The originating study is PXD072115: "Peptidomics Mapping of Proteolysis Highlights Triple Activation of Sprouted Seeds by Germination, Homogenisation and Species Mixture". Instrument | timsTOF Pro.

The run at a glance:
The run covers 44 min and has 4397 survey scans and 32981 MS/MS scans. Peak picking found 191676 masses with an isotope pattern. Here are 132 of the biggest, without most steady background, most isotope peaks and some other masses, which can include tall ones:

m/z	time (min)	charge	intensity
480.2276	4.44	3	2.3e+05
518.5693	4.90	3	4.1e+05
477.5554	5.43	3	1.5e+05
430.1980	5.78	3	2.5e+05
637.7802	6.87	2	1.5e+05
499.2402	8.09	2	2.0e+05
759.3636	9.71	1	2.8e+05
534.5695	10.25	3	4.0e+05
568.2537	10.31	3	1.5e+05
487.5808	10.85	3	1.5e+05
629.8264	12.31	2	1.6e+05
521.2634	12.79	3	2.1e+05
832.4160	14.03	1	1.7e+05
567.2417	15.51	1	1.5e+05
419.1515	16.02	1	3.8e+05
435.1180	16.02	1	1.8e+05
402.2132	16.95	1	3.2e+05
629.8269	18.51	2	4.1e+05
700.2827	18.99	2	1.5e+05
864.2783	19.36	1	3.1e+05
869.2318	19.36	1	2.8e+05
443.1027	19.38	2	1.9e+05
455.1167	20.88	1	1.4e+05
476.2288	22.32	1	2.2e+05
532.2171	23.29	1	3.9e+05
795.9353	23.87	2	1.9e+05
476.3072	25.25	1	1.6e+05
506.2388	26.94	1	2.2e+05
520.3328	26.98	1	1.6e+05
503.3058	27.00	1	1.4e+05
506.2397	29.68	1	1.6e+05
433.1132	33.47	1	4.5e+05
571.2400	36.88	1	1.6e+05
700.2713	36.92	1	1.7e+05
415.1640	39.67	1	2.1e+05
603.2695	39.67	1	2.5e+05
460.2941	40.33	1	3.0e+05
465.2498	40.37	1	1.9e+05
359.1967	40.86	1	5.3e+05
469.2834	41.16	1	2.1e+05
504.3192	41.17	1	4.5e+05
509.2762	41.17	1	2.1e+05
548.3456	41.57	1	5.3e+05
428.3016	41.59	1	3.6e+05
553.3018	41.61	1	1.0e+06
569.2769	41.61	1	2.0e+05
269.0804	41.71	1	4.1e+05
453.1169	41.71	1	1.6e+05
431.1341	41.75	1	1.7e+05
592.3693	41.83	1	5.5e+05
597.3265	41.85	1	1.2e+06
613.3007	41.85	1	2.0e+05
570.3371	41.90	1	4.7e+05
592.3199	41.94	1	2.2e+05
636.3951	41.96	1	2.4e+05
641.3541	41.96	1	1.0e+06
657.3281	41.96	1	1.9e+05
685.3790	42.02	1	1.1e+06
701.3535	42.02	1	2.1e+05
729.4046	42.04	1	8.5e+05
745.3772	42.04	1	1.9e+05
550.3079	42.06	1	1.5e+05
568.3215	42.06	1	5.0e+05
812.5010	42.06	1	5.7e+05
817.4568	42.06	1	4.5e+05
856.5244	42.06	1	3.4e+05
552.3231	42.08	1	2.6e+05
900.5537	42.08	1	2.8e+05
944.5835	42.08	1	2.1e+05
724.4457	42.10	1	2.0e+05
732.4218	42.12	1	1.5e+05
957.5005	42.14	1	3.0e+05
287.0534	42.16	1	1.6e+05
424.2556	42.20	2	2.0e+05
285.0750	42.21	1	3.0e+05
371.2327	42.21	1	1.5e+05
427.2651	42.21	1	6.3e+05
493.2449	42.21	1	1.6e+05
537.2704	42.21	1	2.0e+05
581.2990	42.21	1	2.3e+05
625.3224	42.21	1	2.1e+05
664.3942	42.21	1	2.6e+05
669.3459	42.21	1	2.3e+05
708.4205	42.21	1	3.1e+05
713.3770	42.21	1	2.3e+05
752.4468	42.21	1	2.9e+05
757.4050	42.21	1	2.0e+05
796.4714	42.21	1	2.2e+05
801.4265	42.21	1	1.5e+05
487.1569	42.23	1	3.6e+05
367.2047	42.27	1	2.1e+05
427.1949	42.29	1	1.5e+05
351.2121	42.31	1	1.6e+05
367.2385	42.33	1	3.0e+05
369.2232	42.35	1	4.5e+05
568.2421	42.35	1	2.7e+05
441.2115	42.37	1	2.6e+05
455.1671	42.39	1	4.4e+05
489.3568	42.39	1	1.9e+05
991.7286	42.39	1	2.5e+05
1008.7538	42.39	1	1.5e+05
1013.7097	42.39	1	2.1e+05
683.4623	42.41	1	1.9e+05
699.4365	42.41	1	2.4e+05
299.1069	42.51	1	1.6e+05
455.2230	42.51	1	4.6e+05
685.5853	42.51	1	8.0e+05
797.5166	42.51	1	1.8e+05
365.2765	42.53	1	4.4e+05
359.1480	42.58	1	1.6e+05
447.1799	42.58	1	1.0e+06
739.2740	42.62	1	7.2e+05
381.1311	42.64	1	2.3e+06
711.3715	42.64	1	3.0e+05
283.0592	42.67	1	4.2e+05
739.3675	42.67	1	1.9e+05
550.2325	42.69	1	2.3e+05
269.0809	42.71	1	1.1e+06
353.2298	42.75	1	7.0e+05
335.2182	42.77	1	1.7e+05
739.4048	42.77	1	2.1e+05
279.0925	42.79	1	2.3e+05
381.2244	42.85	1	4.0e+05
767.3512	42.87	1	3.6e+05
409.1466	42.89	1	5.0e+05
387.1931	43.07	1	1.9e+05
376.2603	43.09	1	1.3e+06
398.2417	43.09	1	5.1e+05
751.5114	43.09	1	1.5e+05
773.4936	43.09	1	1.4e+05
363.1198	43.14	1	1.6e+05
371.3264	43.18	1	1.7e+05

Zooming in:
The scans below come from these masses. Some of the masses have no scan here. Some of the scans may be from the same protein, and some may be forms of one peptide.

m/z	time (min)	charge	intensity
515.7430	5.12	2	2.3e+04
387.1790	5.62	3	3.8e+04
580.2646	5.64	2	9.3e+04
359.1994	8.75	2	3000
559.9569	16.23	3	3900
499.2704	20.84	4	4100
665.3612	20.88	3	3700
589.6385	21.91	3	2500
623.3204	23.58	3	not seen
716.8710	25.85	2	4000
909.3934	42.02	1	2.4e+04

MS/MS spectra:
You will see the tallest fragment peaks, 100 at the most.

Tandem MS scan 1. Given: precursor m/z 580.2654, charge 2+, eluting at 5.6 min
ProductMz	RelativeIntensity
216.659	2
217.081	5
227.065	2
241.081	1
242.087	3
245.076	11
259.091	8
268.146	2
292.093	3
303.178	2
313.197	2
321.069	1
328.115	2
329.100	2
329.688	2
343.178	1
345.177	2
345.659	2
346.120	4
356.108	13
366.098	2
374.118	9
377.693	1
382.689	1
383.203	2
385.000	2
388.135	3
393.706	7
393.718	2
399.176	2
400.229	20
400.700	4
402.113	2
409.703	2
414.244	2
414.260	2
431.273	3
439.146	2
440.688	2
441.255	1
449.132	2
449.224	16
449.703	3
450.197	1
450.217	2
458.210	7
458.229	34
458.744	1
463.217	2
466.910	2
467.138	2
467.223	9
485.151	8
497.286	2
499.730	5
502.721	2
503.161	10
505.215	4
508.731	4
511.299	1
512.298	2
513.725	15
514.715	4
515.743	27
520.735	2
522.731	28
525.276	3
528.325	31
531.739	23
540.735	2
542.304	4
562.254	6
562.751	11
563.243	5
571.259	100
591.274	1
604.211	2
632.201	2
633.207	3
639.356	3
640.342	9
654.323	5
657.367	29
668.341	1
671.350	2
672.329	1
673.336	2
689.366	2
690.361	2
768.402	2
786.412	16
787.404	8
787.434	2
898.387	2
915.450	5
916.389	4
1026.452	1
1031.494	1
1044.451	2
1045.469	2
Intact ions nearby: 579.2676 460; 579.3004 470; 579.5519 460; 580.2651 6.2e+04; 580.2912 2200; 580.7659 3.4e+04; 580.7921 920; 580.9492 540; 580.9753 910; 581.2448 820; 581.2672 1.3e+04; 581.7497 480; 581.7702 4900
Fragment ions: 657.367 [y6]; 786.412 [y7 +E]; 393.706 [y7^2]; 915.450 [y8 +E]; 458.229 [y8^2]; 515.743 [y9^2 +D]; 245.076 [b2 +ED]; 374.118 [b3 +E]; 503.161 [b4 +E]; 640.342 [y6-NH3]; 768.402 [y7-H2O]; 449.224 [y8-H2O^2]; 227.065 [b2-H2O]; 356.108 [b3-H2O]; 485.151 [b4-H2O]; 217.081 [a2]; 346.120 [a3]; 571.259 [prec-H2O^2]; 241.081 [internal EE-H2O]; 259.091 [internal EE]
Candidates:
1. EDEEPWLGGK (0.85)

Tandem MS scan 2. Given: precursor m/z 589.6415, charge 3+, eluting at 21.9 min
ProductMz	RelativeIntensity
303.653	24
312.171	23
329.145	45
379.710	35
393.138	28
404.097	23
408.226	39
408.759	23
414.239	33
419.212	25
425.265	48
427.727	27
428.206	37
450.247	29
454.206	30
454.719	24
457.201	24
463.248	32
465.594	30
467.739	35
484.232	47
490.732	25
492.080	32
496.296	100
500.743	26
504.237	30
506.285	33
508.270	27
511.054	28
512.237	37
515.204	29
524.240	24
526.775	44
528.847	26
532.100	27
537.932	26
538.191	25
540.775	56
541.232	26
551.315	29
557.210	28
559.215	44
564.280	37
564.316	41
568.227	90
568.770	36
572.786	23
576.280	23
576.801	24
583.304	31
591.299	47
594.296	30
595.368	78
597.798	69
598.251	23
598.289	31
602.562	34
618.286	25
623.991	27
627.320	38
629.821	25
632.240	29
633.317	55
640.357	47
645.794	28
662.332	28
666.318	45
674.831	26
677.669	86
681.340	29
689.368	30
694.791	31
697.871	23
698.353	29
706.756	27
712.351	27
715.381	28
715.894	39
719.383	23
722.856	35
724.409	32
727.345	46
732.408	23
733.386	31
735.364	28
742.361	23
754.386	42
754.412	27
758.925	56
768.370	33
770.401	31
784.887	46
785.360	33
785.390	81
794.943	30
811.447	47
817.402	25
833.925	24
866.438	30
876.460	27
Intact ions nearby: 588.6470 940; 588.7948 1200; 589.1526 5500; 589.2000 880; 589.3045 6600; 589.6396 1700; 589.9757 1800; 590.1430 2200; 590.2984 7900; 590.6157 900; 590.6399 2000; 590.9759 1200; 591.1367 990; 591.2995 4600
Fragment ions: 425.265 [y3 +IHR]; 496.296 [y4 +A]; 595.368 [y5 +V]; 724.409 [y6 +E]; 811.447 [y7 +S]; 564.280 [y10^2 +DNS]; 735.364 [y13^2 +DNL]; 784.887 [y14^2 +V]; 640.357 [b6]; 785.390 [y14^2 iso1]
Candidates:
1. VVVDNLDNSSEVAIHR (0.90)

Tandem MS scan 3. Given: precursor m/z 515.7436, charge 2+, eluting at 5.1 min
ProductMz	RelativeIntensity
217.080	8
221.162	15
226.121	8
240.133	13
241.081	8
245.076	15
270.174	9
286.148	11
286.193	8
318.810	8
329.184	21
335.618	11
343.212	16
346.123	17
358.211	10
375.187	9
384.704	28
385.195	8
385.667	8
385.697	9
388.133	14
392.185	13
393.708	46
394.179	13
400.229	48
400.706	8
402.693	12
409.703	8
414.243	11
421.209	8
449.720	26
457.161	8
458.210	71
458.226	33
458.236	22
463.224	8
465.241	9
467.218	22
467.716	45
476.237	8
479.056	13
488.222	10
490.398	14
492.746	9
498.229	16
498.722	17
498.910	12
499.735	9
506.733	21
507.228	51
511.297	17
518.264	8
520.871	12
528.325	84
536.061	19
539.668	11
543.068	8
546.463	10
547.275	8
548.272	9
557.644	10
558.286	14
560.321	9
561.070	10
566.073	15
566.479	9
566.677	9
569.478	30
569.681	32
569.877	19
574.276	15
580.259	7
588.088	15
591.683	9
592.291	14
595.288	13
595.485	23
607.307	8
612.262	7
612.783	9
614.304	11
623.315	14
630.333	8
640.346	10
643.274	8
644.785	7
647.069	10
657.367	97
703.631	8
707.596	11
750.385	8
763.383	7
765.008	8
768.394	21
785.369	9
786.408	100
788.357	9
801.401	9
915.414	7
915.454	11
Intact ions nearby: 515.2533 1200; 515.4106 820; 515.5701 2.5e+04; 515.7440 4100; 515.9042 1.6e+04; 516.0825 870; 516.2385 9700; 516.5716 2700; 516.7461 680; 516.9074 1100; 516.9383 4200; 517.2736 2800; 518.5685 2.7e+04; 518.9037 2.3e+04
Against scan 1, the neutral mass is about 129.04 Da lighter. Shared peaks include scan 1's y6, y7, y7^2, y8 and y8^2. Shifted by that mass: scan 1's b3 to 245.076 (b2 here).
Fragment ions: 560.321 [y5]; 657.367 [y6 +P]; 329.184 [y6^2]; 786.408 [y7 +E]; 393.708 [y7^2]; 915.454 [y8 +E]; 458.236 [y8^2]; 245.076 [b2 +DE]; 640.346 [y6-NH3]; 768.394 [y7-H2O]; 384.704 [y7-H2O^2]; 385.195 [y7-NH3^2]; 449.720 [y8-NH3^2]; 217.080 [a2]; 346.123 [a3]; 506.733 [prec-H2O^2]; 507.228 [prec-NH3^2]
Candidates:
1. DEEPWLGGK (0.95)

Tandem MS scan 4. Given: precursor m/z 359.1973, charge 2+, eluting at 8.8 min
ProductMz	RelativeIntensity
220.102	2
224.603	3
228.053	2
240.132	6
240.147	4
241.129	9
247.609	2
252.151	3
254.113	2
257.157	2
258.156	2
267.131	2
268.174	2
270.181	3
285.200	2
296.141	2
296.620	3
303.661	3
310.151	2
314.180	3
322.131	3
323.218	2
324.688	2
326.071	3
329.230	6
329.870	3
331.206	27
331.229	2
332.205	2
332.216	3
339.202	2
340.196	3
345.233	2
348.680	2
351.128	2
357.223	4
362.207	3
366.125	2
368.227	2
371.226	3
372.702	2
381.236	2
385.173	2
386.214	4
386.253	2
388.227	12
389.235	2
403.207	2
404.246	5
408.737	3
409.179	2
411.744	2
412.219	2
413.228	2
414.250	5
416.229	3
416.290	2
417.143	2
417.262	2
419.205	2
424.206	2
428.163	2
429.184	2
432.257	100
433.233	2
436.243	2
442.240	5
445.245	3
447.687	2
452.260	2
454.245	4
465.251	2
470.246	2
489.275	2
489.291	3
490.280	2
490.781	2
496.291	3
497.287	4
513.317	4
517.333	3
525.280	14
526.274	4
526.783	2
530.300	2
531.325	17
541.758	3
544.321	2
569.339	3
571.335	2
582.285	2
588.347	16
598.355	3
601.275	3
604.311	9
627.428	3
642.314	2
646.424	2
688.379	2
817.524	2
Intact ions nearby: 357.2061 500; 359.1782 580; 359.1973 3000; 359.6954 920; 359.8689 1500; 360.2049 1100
Fragment ions: 331.206 [y3 +GVR]; 432.257 [y4 +T]; 489.275 [y5 +G]; 604.311 [y6 +D]; 257.157 [y2-NH3]; 314.180 [y3-NH3]; 414.250 [y4-H2O]
Candidates:
1. IDGTGVR (0.95)

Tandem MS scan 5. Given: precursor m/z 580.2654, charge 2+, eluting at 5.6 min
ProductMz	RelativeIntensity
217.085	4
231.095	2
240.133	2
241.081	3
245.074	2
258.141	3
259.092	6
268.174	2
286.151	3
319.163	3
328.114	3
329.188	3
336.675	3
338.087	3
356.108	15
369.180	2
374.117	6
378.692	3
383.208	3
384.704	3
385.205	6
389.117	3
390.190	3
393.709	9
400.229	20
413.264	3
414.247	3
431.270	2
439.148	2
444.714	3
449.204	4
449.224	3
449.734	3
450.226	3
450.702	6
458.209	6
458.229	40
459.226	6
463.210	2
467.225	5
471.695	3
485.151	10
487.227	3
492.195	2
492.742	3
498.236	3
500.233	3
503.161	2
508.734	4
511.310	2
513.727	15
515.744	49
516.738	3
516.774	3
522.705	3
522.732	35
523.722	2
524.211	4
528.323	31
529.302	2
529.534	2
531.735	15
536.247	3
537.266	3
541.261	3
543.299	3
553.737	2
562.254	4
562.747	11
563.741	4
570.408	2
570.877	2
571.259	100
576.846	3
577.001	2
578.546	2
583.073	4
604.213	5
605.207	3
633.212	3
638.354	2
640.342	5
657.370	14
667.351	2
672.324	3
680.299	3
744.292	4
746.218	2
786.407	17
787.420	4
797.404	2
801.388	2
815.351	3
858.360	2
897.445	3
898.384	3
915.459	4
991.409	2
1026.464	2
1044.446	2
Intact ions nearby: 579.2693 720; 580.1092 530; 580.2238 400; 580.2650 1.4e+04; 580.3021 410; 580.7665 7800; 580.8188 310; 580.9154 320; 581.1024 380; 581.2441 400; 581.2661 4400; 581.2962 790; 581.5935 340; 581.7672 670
The same precursor as scan 1 and at about the same time. The peaks in common include that scan's b3, b4, y6, y7, y7^2, y8, y8^2 and y9^2.
Fragment ions: 657.370 [y6]; 329.188 [y6^2]; 786.407 [y7 +E]; 393.709 [y7^2]; 915.459 [y8 +E]; 458.229 [y8^2]; 515.744 [y9^2 +D]; 245.074 [b2 +ED]; 374.117 [b3 +E]; 503.161 [b4 +E]; 640.342 [y6-NH3]; 384.704 [y7-H2O^2]; 897.445 [y8-H2O]; 449.224 [y8-H2O^2]; 356.108 [b3-H2O]; 485.151 [b4-H2O]; 571.259 [prec-H2O^2]; 231.095 [internal EE-CO]; 241.081 [internal EE-H2O]; 259.092 [internal EE]
Candidates:
1. EDEEPWLGGK (0.75)

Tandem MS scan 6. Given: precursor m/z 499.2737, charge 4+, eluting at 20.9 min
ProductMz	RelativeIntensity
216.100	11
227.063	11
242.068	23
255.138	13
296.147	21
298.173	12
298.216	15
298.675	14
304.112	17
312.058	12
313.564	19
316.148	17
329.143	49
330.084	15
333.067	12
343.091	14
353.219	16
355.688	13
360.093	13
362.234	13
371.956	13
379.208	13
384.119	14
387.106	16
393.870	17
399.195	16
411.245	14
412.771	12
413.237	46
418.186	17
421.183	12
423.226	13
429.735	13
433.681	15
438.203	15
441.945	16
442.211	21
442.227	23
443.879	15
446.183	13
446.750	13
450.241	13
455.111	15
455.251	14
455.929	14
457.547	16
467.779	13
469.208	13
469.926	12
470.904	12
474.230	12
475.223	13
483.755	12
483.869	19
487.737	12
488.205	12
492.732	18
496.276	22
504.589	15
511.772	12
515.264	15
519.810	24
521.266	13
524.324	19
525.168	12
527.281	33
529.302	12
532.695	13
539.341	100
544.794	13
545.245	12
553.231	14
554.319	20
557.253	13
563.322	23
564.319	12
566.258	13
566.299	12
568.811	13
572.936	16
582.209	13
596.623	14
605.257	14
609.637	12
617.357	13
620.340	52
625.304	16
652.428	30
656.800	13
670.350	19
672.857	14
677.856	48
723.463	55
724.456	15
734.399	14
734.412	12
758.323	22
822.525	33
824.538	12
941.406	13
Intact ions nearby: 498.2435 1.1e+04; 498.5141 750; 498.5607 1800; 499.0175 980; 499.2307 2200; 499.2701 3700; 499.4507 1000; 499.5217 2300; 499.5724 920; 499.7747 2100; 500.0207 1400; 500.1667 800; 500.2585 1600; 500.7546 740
Against scan 2, the neutral mass is about 227.16 Da heavier. Moved by the same mass, divided by the ion's charge: scan 2's y3 to 652.428 (y5 here), y4 to 723.463 (y6 here), y5 to 822.525 (y7 here), y10^2 to 677.856 (y12^2 here).
Fragment ions: 539.341 [y4]; 652.428 [y5 +I]; 723.463 [y6 +A]; 362.234 [y6^2]; 822.525 [y7 +V]; 519.810 [y9^2 +SE]; 563.322 [y10^2 +S]; 620.340 [y11^2 +N]; 677.856 [y12^2 +D]; 734.399 [y13^2 +L]; 566.299 [y15^3 +DN]; 298.216 [b3 +VVV]; 413.237 [b4 +D]; 527.281 [b5 +N]; 467.779 [y8-NH3^2]; 554.319 [y10-H2O^2]; 304.112 [internal SSE]; 316.148 [internal SEV]; 329.143 [internal VDN]; 442.227 [internal VDNL]
Candidates:
1. VVVDNLDNSSEVAIHRVK (0.99)

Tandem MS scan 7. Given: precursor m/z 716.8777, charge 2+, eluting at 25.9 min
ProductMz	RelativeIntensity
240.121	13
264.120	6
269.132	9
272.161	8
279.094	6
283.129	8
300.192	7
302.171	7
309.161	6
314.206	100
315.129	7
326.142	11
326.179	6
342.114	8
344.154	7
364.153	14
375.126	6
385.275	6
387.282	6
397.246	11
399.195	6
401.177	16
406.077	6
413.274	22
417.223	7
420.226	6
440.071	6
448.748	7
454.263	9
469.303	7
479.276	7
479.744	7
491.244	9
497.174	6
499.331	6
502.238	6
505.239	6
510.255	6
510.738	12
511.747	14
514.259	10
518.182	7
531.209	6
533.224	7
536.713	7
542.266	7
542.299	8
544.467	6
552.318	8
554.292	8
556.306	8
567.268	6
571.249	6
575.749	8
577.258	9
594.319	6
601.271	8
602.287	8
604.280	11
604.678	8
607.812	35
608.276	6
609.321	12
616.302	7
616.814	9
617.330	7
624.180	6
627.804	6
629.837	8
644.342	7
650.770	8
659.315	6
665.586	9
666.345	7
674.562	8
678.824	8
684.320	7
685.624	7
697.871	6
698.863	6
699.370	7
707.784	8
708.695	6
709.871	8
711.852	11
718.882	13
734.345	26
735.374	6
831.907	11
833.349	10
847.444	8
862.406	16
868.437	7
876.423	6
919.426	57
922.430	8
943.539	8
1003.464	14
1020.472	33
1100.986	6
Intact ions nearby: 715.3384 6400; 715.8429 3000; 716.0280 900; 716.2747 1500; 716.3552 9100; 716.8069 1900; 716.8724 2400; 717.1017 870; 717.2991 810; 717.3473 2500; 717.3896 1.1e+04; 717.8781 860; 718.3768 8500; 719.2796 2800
Fragment ions: 344.154 [y3 +SHT]; 401.177 [y4 +G]; 514.259 [y5 +I]; 734.345 [y7 +GY]; 862.406 [y9 +GA]; 919.426 [y10 +G]; 1020.472 [y11 +T]; 510.738 [y11^2]; 616.814 [y13^2 +LV]; 666.345 [y14^2 +V]; 314.206 [b3 +TVL]; 413.274 [b4 +V]; 326.142 [y3-H2O]; 659.315 [y6-H2O]; 607.812 [y13-H2O^2]
Candidates:
1. TVLVTGGAGYIGSHT (0.99)

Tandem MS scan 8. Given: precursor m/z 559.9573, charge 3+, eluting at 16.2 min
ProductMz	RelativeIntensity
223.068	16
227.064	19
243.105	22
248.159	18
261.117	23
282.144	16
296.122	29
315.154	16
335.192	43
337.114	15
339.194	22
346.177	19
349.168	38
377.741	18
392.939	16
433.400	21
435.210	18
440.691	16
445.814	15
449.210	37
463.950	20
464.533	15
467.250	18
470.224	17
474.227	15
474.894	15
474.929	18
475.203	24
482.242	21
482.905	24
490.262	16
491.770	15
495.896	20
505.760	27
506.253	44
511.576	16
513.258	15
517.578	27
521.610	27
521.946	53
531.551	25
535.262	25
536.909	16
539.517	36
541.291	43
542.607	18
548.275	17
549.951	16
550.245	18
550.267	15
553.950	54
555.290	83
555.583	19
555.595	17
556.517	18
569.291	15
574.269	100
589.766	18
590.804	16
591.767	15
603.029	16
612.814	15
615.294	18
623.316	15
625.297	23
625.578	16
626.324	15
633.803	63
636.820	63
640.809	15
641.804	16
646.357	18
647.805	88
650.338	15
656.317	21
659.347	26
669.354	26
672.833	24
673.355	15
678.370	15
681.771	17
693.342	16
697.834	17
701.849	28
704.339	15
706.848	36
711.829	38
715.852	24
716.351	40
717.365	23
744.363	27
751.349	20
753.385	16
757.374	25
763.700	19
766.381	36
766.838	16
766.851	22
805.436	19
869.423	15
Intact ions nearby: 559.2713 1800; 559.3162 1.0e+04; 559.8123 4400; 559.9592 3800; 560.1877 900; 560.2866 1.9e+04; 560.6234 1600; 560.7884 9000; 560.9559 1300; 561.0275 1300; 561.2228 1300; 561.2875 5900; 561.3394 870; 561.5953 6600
Fragment ions: 248.159 [y2 +TK]; 335.192 [y3 +S]; 569.291 [y5 +YA]; 521.610 [y14^3]; 349.168 [b6^2]; 449.210 [b8^2 +AE]; 505.760 [b9^2 +I]; 555.290 [b10^2 +V]; 636.820 [b11^2 +Y]; 715.852 [b13^2 +AS]; 766.381 [b14^2 +T]; 751.349 [b7-NH3]; 440.691 [b8-NH3^2]; 706.848 [b13-H2O^2]; 757.374 [b14-H2O^2]; 553.950 [prec-H2O^3]; 716.351 [b13^2 iso1]
Candidates:
1. DRRPGDAEIVYASTK (0.99)

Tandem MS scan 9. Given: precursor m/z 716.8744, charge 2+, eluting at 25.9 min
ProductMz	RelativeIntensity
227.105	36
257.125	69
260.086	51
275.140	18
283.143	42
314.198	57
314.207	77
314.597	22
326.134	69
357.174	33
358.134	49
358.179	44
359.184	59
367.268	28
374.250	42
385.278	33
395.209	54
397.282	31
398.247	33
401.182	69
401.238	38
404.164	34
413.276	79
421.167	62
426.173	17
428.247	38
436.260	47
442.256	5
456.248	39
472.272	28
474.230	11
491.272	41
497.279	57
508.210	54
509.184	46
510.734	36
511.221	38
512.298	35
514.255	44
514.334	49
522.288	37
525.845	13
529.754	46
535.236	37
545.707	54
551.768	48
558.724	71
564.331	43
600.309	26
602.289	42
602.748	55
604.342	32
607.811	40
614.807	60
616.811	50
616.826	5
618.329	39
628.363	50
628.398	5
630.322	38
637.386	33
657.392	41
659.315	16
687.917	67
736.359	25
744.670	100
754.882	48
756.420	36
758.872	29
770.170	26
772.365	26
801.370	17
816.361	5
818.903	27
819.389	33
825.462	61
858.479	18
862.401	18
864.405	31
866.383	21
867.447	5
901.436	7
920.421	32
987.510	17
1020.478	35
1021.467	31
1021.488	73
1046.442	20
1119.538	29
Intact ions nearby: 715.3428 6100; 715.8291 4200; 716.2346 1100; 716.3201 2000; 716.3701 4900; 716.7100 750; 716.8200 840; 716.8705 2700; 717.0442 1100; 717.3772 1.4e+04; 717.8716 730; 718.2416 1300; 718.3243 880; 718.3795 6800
The same precursor as scan 7 and at about the same time. The peaks in common include scan 7's b3, b4, y4, y5, y9, y11, y11^2 and y13^2.
Fragment ions: 257.125 [y2 +HT]; 401.182 [y4 +GS]; 514.255 [y5 +I]; 862.401 [y9]; 1020.478 [y11 +TG]; 510.734 [y11^2]; 1119.538 [y12 +V]; 616.811 [y13^2 +L]; 314.207 [b3 +TVL]; 413.276 [b4 +V]; 628.363 [b7 +TGG]; 756.420 [b9 +AG]; 659.315 [y6-H2O]; 607.811 [y13-H2O^2]; 385.278 [a4]
Candidates:
1. TVLVTGGAGYIGSHT (0.99)

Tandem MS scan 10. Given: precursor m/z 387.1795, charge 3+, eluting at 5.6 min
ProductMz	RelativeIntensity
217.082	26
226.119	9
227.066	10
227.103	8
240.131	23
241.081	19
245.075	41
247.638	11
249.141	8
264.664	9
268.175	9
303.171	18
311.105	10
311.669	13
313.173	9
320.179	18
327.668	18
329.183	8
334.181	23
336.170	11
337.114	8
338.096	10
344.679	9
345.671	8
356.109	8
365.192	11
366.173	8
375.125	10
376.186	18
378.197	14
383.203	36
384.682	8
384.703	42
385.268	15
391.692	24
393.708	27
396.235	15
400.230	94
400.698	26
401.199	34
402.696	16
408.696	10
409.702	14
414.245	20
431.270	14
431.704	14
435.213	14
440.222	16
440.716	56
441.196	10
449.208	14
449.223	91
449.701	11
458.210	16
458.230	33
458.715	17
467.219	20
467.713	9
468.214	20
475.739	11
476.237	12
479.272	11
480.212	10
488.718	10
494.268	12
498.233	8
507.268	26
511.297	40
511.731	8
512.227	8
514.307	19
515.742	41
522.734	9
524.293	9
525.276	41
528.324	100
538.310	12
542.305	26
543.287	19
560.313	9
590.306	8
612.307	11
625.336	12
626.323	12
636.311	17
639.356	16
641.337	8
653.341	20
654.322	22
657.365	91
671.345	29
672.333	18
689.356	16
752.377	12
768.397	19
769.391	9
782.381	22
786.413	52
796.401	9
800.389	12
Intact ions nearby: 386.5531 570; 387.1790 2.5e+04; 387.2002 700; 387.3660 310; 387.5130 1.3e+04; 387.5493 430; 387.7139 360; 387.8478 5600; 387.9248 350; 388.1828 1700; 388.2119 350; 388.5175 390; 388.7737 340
The same neutral mass as scan 1, in a different charge state and at about the same time. Recurring here: that scan's b2, y6, y7, y7^2, y8^2 and y9^2.
Fragment ions: 560.313 [y5]; 657.365 [y6 +P]; 329.183 [y6^2]; 786.413 [y7 +E]; 393.708 [y7^2]; 458.230 [y8^2 +E]; 515.742 [y9^2 +D]; 245.075 [b2 +ED]; 543.287 [y5-NH3]; 768.397 [y7-H2O]; 769.391 [y7-NH3]; 384.703 [y7-H2O^2]; 449.223 [y8-H2O^2]; 227.066 [b2-H2O]; 356.109 [b3-H2O]; 217.082 [a2]
Candidates:
1. EDEEPWLGGK (0.98)

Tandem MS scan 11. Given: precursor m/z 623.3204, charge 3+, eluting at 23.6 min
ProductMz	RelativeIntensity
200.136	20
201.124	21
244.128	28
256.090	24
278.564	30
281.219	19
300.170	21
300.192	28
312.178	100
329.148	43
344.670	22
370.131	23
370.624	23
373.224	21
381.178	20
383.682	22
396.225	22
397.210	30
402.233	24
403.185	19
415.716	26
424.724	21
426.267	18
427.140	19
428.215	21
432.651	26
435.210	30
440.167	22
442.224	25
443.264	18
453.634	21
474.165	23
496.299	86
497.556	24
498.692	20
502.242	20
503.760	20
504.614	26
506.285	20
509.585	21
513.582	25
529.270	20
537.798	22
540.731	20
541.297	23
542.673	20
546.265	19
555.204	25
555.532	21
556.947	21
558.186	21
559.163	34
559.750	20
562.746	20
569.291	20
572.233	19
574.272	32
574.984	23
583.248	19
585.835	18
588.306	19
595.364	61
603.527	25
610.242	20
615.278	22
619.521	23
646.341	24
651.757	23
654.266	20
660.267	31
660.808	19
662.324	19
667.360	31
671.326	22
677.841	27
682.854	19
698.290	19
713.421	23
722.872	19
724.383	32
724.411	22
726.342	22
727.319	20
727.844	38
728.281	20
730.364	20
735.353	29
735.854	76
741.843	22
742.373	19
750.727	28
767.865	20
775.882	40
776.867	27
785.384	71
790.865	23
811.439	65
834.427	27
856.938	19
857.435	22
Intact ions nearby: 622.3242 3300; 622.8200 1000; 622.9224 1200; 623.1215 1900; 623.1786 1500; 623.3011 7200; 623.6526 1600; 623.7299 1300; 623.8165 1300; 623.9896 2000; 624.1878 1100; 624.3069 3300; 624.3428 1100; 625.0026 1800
Against scan 2, this peptide measures about 101.04 Da heavier. Shared peaks include that scan's y4, y5, y6, y7 and y13^2.
Fragment ions: 312.178 [y2 +HR]; 496.299 [y4 +AI]; 595.364 [y5 +V]; 724.411 [y6 +E]; 811.439 [y7 +S]; 677.841 [y12^2]; 735.353 [y13^2 +D]; 834.427 [y15^2 +VV]; 201.124 [b2 +TV]; 300.192 [b3 +V]; 726.342 [y13-H2O^2]; 775.882 [y14-H2O^2]; 724.383 [b7-NH3]; 329.148 [internal VDN]; 403.185 [internal SSEV]; 428.215 [internal VVDN]
Candidates:
1. TVVVDNLDNSSEVAIHR (0.99)

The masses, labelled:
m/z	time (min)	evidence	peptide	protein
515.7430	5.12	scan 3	DEEPWLGGK	Retrotransposon gag domain-containing protein (A0A0D3E491)
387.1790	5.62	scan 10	EDEEPWLGGK	Retrotransposon gag domain-containing protein (A0A0D3E491)
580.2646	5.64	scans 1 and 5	EDEEPWLGGK	Retrotransposon gag domain-containing protein (A0A0D3E491)
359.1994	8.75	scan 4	IDGTGVR	UDP-glucose 4-epimerase (A0A1S2YXI1)
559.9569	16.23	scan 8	DRRPGDAEIVYASTK	UDP-glucose 4-epimerase (A0A1S2YXI1)
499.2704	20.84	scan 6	VVVDNLDNSSEVAIHRVK	UDP-glucose 4-epimerase (A0A1S2YXI1)
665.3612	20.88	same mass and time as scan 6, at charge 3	VVVDNLDNSSEVAIHRVK	UDP-glucose 4-epimerase (A0A1S2YXI1)
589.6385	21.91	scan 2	VVVDNLDNSSEVAIHR	UDP-glucose 4-epimerase (A0A1S2YXI1)
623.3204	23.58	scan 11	TVVVDNLDNSSEVAIHR	UDP-glucose 4-epimerase (A0A1S2YXI1)
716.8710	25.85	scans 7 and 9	TVLVTGGAGYIGSHT	UDP-glucose 4-epimerase (A0A1S2YXI1)
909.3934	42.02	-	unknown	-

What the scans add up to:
- Scans 1, 3 and 10: 2 peptides of Retrotransposon gag domain-containing protein (A0A0D3E491, Brassica oleracea). These scans cover residues 213-222 of its 278 residues. Scan 5 may belong here too.
- Scans 2, 4, 6, 7, 8, 9 and 11: 6 peptides of UDP-glucose 4-epimerase (LOC101504754, A0A1S2YXI1). These scans cover residues 47-61, 72-90, 272-278 and 338-352 of its 391 residues.